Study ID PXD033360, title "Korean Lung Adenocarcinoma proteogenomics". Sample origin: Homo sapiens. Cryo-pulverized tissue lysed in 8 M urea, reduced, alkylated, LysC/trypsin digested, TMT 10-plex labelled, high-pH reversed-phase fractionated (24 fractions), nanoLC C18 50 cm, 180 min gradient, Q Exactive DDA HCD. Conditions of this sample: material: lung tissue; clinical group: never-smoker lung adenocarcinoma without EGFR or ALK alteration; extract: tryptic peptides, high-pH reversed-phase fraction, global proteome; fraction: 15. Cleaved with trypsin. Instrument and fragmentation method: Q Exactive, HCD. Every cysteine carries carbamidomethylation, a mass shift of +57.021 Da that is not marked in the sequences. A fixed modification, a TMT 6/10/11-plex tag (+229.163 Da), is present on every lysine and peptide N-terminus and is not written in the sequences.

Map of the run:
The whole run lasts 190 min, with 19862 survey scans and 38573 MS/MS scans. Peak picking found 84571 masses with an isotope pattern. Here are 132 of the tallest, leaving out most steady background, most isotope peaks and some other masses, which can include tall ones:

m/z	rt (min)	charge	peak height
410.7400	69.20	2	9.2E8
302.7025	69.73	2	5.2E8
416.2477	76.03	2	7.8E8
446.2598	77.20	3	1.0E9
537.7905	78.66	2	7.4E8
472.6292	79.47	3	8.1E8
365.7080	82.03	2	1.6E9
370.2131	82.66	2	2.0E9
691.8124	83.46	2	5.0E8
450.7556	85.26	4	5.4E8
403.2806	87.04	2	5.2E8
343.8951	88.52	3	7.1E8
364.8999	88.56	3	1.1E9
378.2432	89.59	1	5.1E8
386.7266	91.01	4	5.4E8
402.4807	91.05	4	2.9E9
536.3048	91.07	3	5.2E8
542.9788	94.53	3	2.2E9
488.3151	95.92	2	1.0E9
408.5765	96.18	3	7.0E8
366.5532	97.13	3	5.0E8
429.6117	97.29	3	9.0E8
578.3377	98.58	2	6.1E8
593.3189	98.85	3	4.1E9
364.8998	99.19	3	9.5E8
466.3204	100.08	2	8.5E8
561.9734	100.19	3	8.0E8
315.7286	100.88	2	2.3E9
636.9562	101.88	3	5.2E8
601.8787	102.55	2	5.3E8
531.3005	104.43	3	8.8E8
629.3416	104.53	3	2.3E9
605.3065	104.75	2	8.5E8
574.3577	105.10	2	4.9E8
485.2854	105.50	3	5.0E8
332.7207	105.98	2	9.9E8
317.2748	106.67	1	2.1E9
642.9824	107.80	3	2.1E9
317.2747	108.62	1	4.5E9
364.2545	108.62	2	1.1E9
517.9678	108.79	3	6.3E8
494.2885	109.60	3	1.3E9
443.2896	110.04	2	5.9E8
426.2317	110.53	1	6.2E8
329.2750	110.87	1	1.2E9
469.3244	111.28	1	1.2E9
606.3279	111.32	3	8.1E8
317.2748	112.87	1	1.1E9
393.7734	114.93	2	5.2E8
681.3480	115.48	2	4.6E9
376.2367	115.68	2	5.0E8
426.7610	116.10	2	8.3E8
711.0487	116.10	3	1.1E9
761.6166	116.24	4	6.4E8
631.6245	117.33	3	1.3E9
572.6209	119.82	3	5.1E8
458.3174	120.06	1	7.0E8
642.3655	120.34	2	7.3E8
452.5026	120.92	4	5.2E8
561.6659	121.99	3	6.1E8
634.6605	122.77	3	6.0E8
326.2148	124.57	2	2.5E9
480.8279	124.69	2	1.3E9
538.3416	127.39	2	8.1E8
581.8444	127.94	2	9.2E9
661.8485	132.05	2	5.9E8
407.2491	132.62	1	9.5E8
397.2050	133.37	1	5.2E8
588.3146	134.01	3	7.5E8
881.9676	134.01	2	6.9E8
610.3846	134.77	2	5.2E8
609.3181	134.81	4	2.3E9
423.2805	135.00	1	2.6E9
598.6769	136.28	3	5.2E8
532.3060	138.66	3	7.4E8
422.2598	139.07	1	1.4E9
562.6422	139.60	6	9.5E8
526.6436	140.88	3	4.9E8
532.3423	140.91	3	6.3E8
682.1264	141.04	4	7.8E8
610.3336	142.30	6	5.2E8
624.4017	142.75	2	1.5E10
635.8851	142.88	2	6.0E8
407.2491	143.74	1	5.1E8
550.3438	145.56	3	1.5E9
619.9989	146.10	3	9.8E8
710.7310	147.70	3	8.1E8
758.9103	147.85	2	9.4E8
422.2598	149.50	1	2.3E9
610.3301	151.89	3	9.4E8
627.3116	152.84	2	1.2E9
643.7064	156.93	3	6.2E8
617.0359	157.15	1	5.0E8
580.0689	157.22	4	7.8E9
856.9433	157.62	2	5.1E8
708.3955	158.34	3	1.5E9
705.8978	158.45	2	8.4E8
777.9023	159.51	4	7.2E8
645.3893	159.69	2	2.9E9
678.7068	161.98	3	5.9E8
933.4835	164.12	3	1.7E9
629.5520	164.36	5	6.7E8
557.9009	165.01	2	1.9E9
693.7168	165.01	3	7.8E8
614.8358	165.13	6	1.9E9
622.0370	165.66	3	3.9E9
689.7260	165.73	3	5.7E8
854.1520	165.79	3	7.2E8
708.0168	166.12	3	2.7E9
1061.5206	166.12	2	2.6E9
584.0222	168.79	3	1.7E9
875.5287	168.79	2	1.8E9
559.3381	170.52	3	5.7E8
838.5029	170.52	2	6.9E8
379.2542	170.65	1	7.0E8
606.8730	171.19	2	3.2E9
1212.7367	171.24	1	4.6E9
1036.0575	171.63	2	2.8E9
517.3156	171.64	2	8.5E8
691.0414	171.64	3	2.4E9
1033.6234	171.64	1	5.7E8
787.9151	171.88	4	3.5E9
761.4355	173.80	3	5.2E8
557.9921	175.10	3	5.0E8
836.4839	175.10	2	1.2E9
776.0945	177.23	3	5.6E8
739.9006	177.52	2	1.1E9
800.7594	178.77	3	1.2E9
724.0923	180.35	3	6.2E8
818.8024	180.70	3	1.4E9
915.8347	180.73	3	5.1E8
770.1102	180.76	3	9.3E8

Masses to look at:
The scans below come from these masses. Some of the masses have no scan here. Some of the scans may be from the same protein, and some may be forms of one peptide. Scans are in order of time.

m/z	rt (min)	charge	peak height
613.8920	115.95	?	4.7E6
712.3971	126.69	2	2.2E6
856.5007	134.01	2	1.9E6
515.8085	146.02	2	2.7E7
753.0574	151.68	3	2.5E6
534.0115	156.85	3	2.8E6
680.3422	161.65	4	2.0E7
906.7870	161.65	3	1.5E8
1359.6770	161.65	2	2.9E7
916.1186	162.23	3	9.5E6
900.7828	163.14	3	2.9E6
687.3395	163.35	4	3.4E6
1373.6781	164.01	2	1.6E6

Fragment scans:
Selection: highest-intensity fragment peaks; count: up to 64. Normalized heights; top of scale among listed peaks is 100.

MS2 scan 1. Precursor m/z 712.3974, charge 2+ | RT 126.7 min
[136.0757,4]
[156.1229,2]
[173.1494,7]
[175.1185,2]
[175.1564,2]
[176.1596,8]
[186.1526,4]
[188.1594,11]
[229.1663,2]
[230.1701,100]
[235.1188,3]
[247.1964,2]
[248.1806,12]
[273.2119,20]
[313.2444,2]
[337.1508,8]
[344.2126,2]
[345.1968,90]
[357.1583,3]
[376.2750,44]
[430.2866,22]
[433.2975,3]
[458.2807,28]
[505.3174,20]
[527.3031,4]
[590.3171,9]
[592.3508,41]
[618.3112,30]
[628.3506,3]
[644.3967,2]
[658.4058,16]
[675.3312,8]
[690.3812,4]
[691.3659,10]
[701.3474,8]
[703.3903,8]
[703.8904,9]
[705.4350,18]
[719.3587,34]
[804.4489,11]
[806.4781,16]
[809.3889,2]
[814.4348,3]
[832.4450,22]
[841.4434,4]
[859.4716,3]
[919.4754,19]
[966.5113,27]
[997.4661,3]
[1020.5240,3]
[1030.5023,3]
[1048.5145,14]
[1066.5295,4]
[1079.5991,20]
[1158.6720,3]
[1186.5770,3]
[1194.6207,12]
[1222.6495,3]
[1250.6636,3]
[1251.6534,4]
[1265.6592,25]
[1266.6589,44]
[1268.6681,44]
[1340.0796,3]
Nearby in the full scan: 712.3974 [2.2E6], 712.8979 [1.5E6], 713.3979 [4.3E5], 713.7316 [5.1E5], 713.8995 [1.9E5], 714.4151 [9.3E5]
Candidate: DICTLSEK
Reliability: 0.99
Protein: Albumin (ALB, P02768)
Fragment matches: cleaved tag = 230.1701, y4-H2O^2+ = 344.2126, b1 = 345.1968, y1 = 376.2750, a2 = 430.2866, b2 = 458.2807, y2 = 505.3174, a3 = 590.3171, y3 = 592.3508, b3 = 618.3112, a4 = 691.3659, b4-H2O = 701.3474, prec-H2O^2+ = 703.3903, prec-H2O^2+ 13C = 703.8904, y4 = 705.4350, b4 = 719.3587, a5 = 804.4489, y5 = 806.4781, b5-H2O = 814.4348, b5 = 832.4450, b6 = 919.4754, y6 = 966.5113, a7 = 1020.5240, b7-H2O = 1030.5023, b7 = 1048.5145, y7 = 1079.5991

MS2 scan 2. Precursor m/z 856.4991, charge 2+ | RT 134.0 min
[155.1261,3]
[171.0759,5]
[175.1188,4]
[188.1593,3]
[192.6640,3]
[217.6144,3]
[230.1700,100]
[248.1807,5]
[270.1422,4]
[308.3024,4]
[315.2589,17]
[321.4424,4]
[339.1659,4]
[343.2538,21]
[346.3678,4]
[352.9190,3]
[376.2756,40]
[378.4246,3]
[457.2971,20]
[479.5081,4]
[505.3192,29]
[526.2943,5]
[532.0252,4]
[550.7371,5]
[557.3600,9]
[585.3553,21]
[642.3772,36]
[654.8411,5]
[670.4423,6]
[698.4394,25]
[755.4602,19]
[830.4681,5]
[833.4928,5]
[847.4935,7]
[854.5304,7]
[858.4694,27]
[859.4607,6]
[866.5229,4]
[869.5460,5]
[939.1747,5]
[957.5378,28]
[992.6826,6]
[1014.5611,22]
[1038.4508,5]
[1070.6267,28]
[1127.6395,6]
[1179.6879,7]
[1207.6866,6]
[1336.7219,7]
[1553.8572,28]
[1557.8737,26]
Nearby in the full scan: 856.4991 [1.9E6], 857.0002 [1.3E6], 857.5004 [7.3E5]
Candidate: LNQLCVLHEK
Reliability: 0.99
Protein: Albumin (ALB, P02768)
Fragment matches: cleaved tag = 230.1700, a1 = 315.2589, b1 = 343.2538, y1 = 376.2756, b2 = 457.2971, y2 = 505.3192, a3 = 557.3600, b3 = 585.3553, y3 = 642.3772, a4 = 670.4423, b4 = 698.4394, y4 = 755.4602, prec-H2O^2+ = 847.4935, y5 = 854.5304, b5 = 858.4694, b6 = 957.5378, y6 = 1014.5611, b7 = 1070.6267, y7 = 1127.6395, a8 = 1179.6879, b8 = 1207.6866, b9 = 1336.7219

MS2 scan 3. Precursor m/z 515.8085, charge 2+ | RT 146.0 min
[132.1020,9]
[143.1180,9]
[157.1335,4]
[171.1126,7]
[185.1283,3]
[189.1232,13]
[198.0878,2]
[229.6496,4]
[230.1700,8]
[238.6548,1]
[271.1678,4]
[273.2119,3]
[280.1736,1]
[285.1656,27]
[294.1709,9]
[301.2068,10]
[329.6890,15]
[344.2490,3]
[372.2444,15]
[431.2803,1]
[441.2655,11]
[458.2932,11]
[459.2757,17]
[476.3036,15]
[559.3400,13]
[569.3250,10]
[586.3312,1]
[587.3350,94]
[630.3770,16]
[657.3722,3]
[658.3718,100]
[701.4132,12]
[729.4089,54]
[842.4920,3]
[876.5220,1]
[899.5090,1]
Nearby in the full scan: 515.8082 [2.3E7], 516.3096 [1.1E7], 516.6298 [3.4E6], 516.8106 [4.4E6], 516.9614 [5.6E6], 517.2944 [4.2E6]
Candidate: AASQAALGL
Reliability: 0.99
Protein: Albumin (ALB, P02768)
Fragment matches: y1 = 132.1020, internal AL-CO = 157.1335, y2-H2O = 171.1126, internal AL = 185.1283, y2 = 189.1232, cleaved tag = 230.1700, a1 = 273.2119, b1 = 301.2068, a2 = 344.2490, b2 = 372.2444, a3 = 431.2803, b3-H2O = 441.2655, b3 = 459.2757, a4 = 559.3400, b4-H2O = 569.3250, b4 = 587.3350, a5 = 630.3770, b5 = 658.3718, a6 = 701.4132, b6 = 729.4089, b7 = 842.4920, b8 = 899.5090

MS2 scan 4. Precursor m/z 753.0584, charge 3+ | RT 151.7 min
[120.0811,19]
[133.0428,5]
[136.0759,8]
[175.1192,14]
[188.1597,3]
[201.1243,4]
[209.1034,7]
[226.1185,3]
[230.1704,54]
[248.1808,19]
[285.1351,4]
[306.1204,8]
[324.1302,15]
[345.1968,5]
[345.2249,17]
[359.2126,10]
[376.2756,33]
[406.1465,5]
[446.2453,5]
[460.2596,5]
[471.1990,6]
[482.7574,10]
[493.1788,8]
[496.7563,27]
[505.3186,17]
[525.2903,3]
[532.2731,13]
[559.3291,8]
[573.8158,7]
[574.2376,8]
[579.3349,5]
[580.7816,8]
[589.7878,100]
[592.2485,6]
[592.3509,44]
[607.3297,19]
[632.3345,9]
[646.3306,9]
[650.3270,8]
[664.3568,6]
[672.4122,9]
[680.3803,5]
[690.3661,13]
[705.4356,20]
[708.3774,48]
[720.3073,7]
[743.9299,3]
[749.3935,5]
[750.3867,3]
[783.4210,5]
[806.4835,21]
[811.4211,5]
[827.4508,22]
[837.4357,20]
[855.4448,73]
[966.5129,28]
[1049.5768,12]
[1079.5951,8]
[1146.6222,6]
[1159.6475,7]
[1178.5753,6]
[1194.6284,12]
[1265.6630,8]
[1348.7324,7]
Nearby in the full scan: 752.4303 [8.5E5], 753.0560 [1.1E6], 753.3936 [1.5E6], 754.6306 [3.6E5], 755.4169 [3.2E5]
Compared with scan 1, this peptide measures about 833.37 Da heavier. The peaks in common include scan 1's y1, y2, y3, y4, y5, y6 and y7. Moved by the same mass: that scan's b1 to 1178.5753 (b8 here).
Candidate: ETFTFHADICTLSEK
Reliability: 0.99
Protein: Albumin (ALB, P02768)
Fragment matches: F immonium = 120.0811, C(cam) immonium = 133.0428, internal LS = 201.1243, internal HA = 209.1034, cleaved tag = 230.1704, internal FH = 285.1351, internal HAD = 324.1302, b1 = 359.2126, y1 = 376.2756, b2 = 460.2596, internal FHAD = 471.1990, b6^2+ = 496.7563, y2 = 505.3186, b7^2+ = 532.2731, a3 = 579.3349, b8-H2O^2+ = 580.7816, b8^2+ = 589.7878, y3 = 592.3509, b3 = 607.3297, b9^2+ = 646.3306, a4 = 680.3803, b4-H2O = 690.3661, y4 = 705.4356, b4 = 708.3774, y5 = 806.4835, a5 = 827.4508, b5-H2O = 837.4357, b5 = 855.4448, y6 = 966.5129, y7 = 1079.5951, b8 = 1178.5753, y8 = 1194.6284, y9 = 1265.6630

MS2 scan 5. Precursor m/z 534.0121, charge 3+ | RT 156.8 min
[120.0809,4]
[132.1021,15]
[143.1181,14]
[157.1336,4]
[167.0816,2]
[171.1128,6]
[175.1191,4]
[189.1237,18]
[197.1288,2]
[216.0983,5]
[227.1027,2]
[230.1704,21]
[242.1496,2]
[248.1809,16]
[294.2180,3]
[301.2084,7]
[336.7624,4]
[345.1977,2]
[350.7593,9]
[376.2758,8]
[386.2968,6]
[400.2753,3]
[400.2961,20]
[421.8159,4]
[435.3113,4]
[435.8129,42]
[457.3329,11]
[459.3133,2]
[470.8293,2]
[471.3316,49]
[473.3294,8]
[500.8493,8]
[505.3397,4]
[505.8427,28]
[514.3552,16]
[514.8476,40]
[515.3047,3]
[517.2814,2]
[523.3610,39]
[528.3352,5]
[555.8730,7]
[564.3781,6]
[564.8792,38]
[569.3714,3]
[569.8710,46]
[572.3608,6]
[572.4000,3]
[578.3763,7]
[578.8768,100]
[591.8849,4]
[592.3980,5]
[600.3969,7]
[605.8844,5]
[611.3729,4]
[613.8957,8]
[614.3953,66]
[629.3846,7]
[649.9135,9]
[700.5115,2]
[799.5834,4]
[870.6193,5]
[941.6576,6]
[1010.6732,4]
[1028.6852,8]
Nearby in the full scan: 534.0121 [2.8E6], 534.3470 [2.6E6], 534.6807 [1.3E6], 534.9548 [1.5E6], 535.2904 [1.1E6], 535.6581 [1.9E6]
Relative to scan 3, this peptide measures about 569.41 Da heavier. Recurring here: that scan's y1 and y2. Moved by the same mass: scan 3's b1 to 870.6193 (b4 here), b2 to 941.6576 (b5 here), b3 to 1028.6852 (b6 here).
Candidate: KLVAASQAALGL
Reliability: 0.99
Protein: Albumin (ALB, P02768)
Fragment matches: y1 = 132.1021, y2-H2O = 171.1128, y2 = 189.1237, internal SQ = 216.0983, cleaved tag = 230.1704, internal VAA = 242.1496, b1^2+ = 294.2180, b2^2+ = 350.7593, b3^2+ = 400.2961, b4^2+ = 435.8129, b5^2+ = 471.3316, b6-H2O^2+ = 505.8427, b6^2+ = 514.8476, prec-NH3^3+ = 528.3352, b7-H2O^2+ = 569.8710, b7^2+ = 578.8768, b8-NH3^2+ = 605.8844, b8^2+ = 614.3953, b9^2+ = 649.9135, b2 = 700.5115, b3 = 799.5834, b4 = 870.6193, b5 = 941.6576, b6-H2O = 1010.6732, b6 = 1028.6852

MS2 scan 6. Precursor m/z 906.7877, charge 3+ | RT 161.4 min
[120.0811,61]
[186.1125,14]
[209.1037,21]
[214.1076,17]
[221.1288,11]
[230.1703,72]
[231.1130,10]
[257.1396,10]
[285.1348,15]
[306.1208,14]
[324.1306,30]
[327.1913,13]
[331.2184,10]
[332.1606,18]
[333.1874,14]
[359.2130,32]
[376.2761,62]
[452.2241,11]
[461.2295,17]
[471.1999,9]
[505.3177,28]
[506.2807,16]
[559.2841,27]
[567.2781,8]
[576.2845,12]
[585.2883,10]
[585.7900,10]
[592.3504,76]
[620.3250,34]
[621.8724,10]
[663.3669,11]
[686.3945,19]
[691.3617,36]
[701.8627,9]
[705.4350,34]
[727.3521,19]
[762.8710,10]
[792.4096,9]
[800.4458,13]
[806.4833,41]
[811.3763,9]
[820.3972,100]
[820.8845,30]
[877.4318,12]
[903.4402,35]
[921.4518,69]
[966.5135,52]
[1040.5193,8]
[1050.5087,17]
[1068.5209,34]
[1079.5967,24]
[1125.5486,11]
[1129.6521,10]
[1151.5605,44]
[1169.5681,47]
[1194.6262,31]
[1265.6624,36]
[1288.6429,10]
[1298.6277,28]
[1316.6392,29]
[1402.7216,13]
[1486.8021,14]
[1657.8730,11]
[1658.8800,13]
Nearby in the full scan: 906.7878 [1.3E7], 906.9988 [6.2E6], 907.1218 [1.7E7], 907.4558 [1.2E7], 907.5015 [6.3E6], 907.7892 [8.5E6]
Relative to scan 4, this peptide measures about 461.19 Da heavier. The peaks in common include that scan's y2, y3, y4, y5, y6, y7, y8 and y9. Moved by the same mass, divided by the ion's charge: that scan's b2 to 921.4518 (b6 here), b3 to 1068.5209 (b7 here), b4 to 1169.5681 (b8 here), b5 to 1316.6392 (b9 here), b6^2+ to 727.3521 (b10^2+ here).
Candidate: EFNAETFTFHADICTLSEK
Reliability: 0.99
Protein: Albumin (ALB, P02768)
Fragment matches: F immonium = 120.0811, internal HA = 209.1037, cleaved tag = 230.1703, internal FH-CO = 257.1396, internal FH = 285.1348, internal HAD = 324.1306, a1 = 331.2184, b1 = 359.2130, y1 = 376.2761, internal FHAD = 471.1999, y2 = 505.3177, b2 = 506.2807, y3 = 592.3504, b3 = 620.3250, a4 = 663.3669, b4 = 691.3617, y10^2+ = 701.8627, y4 = 705.4350, b10^2+ = 727.3521, b11^2+ = 762.8710, a5 = 792.4096, y5 = 806.4833, b12-H2O^2+ = 811.3763, b5 = 820.3972, b6-H2O = 903.4402, b6 = 921.4518, y6 = 966.5135, a7 = 1040.5193, b7-H2O = 1050.5087, b7 = 1068.5209, y7 = 1079.5967, b8-H2O = 1151.5605, b8 = 1169.5681, y8 = 1194.6262, y9 = 1265.6624, a9 = 1288.6429, b9-H2O = 1298.6277, b9 = 1316.6392, y10 = 1402.7216

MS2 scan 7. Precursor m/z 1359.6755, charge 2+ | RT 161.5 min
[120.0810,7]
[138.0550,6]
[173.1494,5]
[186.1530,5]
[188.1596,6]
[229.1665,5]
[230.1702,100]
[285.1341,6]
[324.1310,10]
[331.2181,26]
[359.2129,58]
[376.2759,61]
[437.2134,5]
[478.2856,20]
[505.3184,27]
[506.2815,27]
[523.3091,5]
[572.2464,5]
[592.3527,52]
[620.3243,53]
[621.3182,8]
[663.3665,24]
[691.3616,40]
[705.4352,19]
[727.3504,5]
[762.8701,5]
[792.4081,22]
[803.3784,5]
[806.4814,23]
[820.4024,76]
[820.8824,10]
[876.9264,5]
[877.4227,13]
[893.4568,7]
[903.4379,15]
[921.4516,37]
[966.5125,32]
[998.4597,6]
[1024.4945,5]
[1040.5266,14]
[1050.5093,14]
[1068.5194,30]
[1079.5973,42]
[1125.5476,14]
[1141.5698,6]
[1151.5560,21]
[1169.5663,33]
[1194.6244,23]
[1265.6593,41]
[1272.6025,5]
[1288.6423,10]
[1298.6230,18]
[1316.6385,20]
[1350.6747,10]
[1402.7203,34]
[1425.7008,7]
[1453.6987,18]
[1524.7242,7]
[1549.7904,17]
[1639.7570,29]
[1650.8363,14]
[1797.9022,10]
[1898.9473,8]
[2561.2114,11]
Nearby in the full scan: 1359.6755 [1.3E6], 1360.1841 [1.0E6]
Same neutral mass as scan 6, at another charge and at about the same time. Recurring here: scan 6's y3, y4, y5, y6, y7, y8, y9 and y10.
Candidate: EFNAETFTFHADICTLSEK
Reliability: 0.99
Protein: Albumin (ALB, P02768)
Fragment matches: F immonium = 120.0810, cleaved tag = 230.1702, internal FH = 285.1341, internal HAD = 324.1310, a1 = 331.2181, b1 = 359.2129, y1 = 376.2759, internal HADI = 437.2134, a2 = 478.2856, y2 = 505.3184, b2 = 506.2815, y3 = 592.3527, b3 = 620.3243, a4 = 663.3665, b4 = 691.3616, y4 = 705.4352, b10^2+ = 727.3504, b11^2+ = 762.8701, a5 = 792.4081, b5-NH3 = 803.3784, y5 = 806.4814, b5 = 820.4024, b13^2+ = 876.9264, a6 = 893.4568, b6-H2O = 903.4379, b6 = 921.4516, y6 = 966.5125, b15-H2O^2+ = 998.4597, a7 = 1040.5266, b7-H2O = 1050.5093, b7 = 1068.5194, y7 = 1079.5973, a8 = 1141.5698, b8-H2O = 1151.5560, b8 = 1169.5663, y8 = 1194.6244, y9 = 1265.6593, a9 = 1288.6423, b9-H2O = 1298.6230, b9 = 1316.6385, prec-H2O^2+ = 1350.6747, y10 = 1402.7203, a10 = 1425.7008, b10 = 1453.6987, b11 = 1524.7242, y11 = 1549.7904, b12 = 1639.7570, y12 = 1650.8363, y13 = 1797.9022, y14 = 1898.9473

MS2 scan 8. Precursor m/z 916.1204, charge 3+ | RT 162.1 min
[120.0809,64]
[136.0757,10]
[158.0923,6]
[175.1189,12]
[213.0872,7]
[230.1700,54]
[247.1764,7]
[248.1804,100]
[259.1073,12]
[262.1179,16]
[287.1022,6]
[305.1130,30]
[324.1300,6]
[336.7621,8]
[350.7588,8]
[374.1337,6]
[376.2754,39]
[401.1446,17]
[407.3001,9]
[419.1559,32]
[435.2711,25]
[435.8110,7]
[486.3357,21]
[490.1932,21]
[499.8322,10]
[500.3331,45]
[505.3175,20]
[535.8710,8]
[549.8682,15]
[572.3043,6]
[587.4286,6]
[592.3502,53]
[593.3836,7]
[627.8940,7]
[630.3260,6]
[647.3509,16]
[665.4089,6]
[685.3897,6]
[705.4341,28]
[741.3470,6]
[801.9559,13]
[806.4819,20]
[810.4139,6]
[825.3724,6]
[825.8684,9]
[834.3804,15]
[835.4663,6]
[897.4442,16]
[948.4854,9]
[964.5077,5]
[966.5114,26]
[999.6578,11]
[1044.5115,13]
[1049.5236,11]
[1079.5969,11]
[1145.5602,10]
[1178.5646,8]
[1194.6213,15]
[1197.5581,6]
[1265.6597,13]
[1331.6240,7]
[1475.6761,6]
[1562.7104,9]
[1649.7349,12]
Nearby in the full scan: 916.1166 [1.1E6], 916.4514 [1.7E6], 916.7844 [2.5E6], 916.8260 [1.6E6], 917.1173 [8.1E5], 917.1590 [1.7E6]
Candidate: EFNAET[+27.9949]FTFHADICTLSEK
Reliability: 0.45
Runners-up: EFNAETFT[+27.9949]FHADICTLSEK (0.40)
Same sequence; the site is what is uncertain.
Protein: Albumin (ALB, P02768)
Fragment matches (top candidate): F immonium = 120.0809, cleaved tag = 230.1700, internal HAD = 324.1300, y1 = 376.2754, internal DICT = 490.1932, y2 = 505.3175, y3 = 592.3502, y4 = 705.4341, b10^2+ = 741.3470, y5 = 806.4819, b12-H2O^2+ = 825.3724, b12-NH3^2+ = 825.8684, b12^2+ = 834.3804, y6 = 966.5114, y7 = 1079.5969, y8 = 1194.6213, b8 = 1197.5581, y9 = 1265.6597, b12-H2O = 1649.7349

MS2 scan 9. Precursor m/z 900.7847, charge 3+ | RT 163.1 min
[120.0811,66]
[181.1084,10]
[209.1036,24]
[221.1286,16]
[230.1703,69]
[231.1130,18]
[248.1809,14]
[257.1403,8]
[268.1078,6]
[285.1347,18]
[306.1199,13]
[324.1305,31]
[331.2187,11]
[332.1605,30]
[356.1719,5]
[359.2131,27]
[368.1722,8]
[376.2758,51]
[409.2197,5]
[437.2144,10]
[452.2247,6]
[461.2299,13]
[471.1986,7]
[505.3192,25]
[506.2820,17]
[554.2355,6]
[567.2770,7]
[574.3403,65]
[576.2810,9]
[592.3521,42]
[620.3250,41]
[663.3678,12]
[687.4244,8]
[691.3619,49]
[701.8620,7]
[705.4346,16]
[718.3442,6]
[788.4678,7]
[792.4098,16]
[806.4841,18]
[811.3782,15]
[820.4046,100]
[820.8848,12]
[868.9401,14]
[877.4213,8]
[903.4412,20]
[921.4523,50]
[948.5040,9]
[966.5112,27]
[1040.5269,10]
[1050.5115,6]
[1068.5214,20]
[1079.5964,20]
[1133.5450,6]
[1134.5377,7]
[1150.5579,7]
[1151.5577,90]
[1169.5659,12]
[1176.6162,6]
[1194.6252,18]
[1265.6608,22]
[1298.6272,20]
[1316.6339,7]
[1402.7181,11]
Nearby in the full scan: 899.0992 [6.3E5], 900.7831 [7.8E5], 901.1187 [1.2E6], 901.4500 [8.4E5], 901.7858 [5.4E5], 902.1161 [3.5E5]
Candidate: no reliable match

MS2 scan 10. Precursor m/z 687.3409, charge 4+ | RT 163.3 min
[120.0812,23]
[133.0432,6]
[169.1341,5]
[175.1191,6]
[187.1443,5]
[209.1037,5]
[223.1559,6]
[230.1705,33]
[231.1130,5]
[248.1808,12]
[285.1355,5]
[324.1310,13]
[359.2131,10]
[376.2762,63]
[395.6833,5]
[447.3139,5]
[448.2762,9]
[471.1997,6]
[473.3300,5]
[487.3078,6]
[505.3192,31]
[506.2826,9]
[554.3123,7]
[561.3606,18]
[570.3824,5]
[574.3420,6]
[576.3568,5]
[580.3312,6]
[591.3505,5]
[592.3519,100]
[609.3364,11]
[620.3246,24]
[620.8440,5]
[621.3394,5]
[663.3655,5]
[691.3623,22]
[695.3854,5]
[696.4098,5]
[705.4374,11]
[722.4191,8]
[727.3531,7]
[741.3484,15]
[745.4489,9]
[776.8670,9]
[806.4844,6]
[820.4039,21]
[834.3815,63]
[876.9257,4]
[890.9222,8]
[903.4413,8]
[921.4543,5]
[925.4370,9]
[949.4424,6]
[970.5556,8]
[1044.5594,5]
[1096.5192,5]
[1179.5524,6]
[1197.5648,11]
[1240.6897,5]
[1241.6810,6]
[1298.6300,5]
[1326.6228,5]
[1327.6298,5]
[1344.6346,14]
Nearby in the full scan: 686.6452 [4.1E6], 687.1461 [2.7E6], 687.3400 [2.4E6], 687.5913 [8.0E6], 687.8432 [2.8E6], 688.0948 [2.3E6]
Relative to scan 6, the neutral mass is about 27.99 Da heavier. The peaks in common include that scan's b4, b5, b6, y1, y2, y3, y4 and y5. Shifted by that mass, divided by the ion's charge: scan 6's b8 to 1197.5648, b9 to 1344.6346, b10^2+ to 741.3484, b11^2+ to 776.8670.
Candidate: EFNAETFT[+27.9949]FHADICTLSEK
Reliability: 0.70
Runners-up: EFNAET[+27.9949]FTFHADICTLSEK (0.15)
Same sequence; the site is what is uncertain.
Protein: Albumin (ALB, P02768)
Fragment matches (top candidate): F immonium = 120.0812, C(cam) immonium = 133.0432, internal HA = 209.1037, cleaved tag = 230.1705, internal FH = 285.1355, internal HAD = 324.1310, b1 = 359.2131, y1 = 376.2762, internal FHAD = 471.1997, y2-H2O = 487.3078, y2 = 505.3192, b2 = 506.2826, y3-H2O = 574.3420, y3 = 592.3519, b3 = 620.3246, a4 = 663.3655, b4 = 691.3623, y4 = 705.4374, b10^2+ = 741.3484, b11^2+ = 776.8670, y5 = 806.4844, b5 = 820.4039, b12^2+ = 834.3815, b13^2+ = 890.9222, b6-H2O = 903.4413, b6 = 921.4543, b8-H2O = 1179.5524, b8 = 1197.5648, b9-H2O = 1326.6228, b9-H2O 13C = 1327.6298, b9 = 1344.6346

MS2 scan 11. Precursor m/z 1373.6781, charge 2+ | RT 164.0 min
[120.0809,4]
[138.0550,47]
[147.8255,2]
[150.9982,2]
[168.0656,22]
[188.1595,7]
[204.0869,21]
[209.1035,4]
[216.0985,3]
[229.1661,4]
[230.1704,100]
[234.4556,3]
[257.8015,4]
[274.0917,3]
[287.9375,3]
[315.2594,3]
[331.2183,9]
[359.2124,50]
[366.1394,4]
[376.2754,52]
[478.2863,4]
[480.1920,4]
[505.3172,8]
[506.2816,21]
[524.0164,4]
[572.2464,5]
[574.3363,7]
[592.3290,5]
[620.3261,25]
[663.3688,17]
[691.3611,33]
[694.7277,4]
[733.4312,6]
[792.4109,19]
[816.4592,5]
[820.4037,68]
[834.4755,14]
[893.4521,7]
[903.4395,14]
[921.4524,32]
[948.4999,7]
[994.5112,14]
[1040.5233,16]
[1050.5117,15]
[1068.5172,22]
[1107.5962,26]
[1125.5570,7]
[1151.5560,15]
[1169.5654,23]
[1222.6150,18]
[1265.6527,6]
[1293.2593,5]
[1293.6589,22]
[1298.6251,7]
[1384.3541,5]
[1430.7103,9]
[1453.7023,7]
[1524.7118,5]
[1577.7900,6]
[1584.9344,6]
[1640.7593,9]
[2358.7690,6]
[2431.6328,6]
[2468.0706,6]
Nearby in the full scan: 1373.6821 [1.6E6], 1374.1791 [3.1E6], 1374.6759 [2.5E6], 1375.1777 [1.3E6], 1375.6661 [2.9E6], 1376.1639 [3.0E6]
Relative to scan 6, this peptide measures about 28.00 Da heavier. Shared peaks include scan 6's b3, b4, b5, b6, b7, b8, y1 and y2. Moved by the same mass: that scan's y4 to 733.4312, y5 to 834.4755, y6 to 994.5112, y7 to 1107.5962, y8 to 1222.6150.
Candidate: EFNAETFTFHADICTLS[+27.9949]EK
Reliability: 0.75
Runners-up: EFNAETFTFHADICT[+27.9949]LSEK (0.05)
Same sequence; the site is what is uncertain.
Protein: Albumin (ALB, P02768)
Fragment matches (top candidate): F immonium = 120.0809, internal HA = 209.1035, cleaved tag = 230.1704, a1 = 331.2183, b1 = 359.2124, y1 = 376.2754, a2 = 478.2863, y2 = 505.3172, b2 = 506.2816, a3 = 592.3290, b3 = 620.3261, a4 = 663.3688, b4 = 691.3611, y4 = 733.4312, a5 = 792.4109, y5-H2O = 816.4592, b5 = 820.4037, y5 = 834.4755, a6 = 893.4521, b6-H2O = 903.4395, b6 = 921.4524, y6 = 994.5112, a7 = 1040.5233, b7-H2O = 1050.5117, b7 = 1068.5172, y7 = 1107.5962, b8-H2O = 1151.5560, b8 = 1169.5654, y8 = 1222.6150, y9 = 1293.6589, b9-H2O = 1298.6251, y10 = 1430.7103, b10 = 1453.7023, b11 = 1524.7118, y11 = 1577.7900

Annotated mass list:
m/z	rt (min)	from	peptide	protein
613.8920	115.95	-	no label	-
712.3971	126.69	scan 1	DICTLSEK	ALB
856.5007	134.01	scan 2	LNQLCVLHEK	ALB
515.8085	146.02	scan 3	AASQAALGL	ALB
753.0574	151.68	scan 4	ETFTFHADICTLSEK	ALB
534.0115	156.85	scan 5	KLVAASQAALGL	ALB
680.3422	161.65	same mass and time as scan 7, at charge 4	EFNAETFTFHADICTLSEK	ALB
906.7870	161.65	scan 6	EFNAETFTFHADICTLSEK	ALB
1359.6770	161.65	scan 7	EFNAETFTFHADICTLSEK	ALB
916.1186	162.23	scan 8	EFNAET[+27.9949]FTFHADICTLSEK (site uncertain)	ALB
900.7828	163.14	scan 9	no label	-
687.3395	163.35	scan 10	EFNAETFT[+27.9949]FHADICTLSEK (site uncertain)	ALB
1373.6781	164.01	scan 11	EFNAETFTFHADICTLS[+27.9949]EK (site uncertain)	ALB

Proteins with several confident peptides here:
- Scans 1, 2, 3, 4, 5, 6, 7, 8, 10 and 11: 6 peptides of Albumin (ALB, P02768). These scans cover residues 481-490, 525-543 and 598-609 of its 609 residues.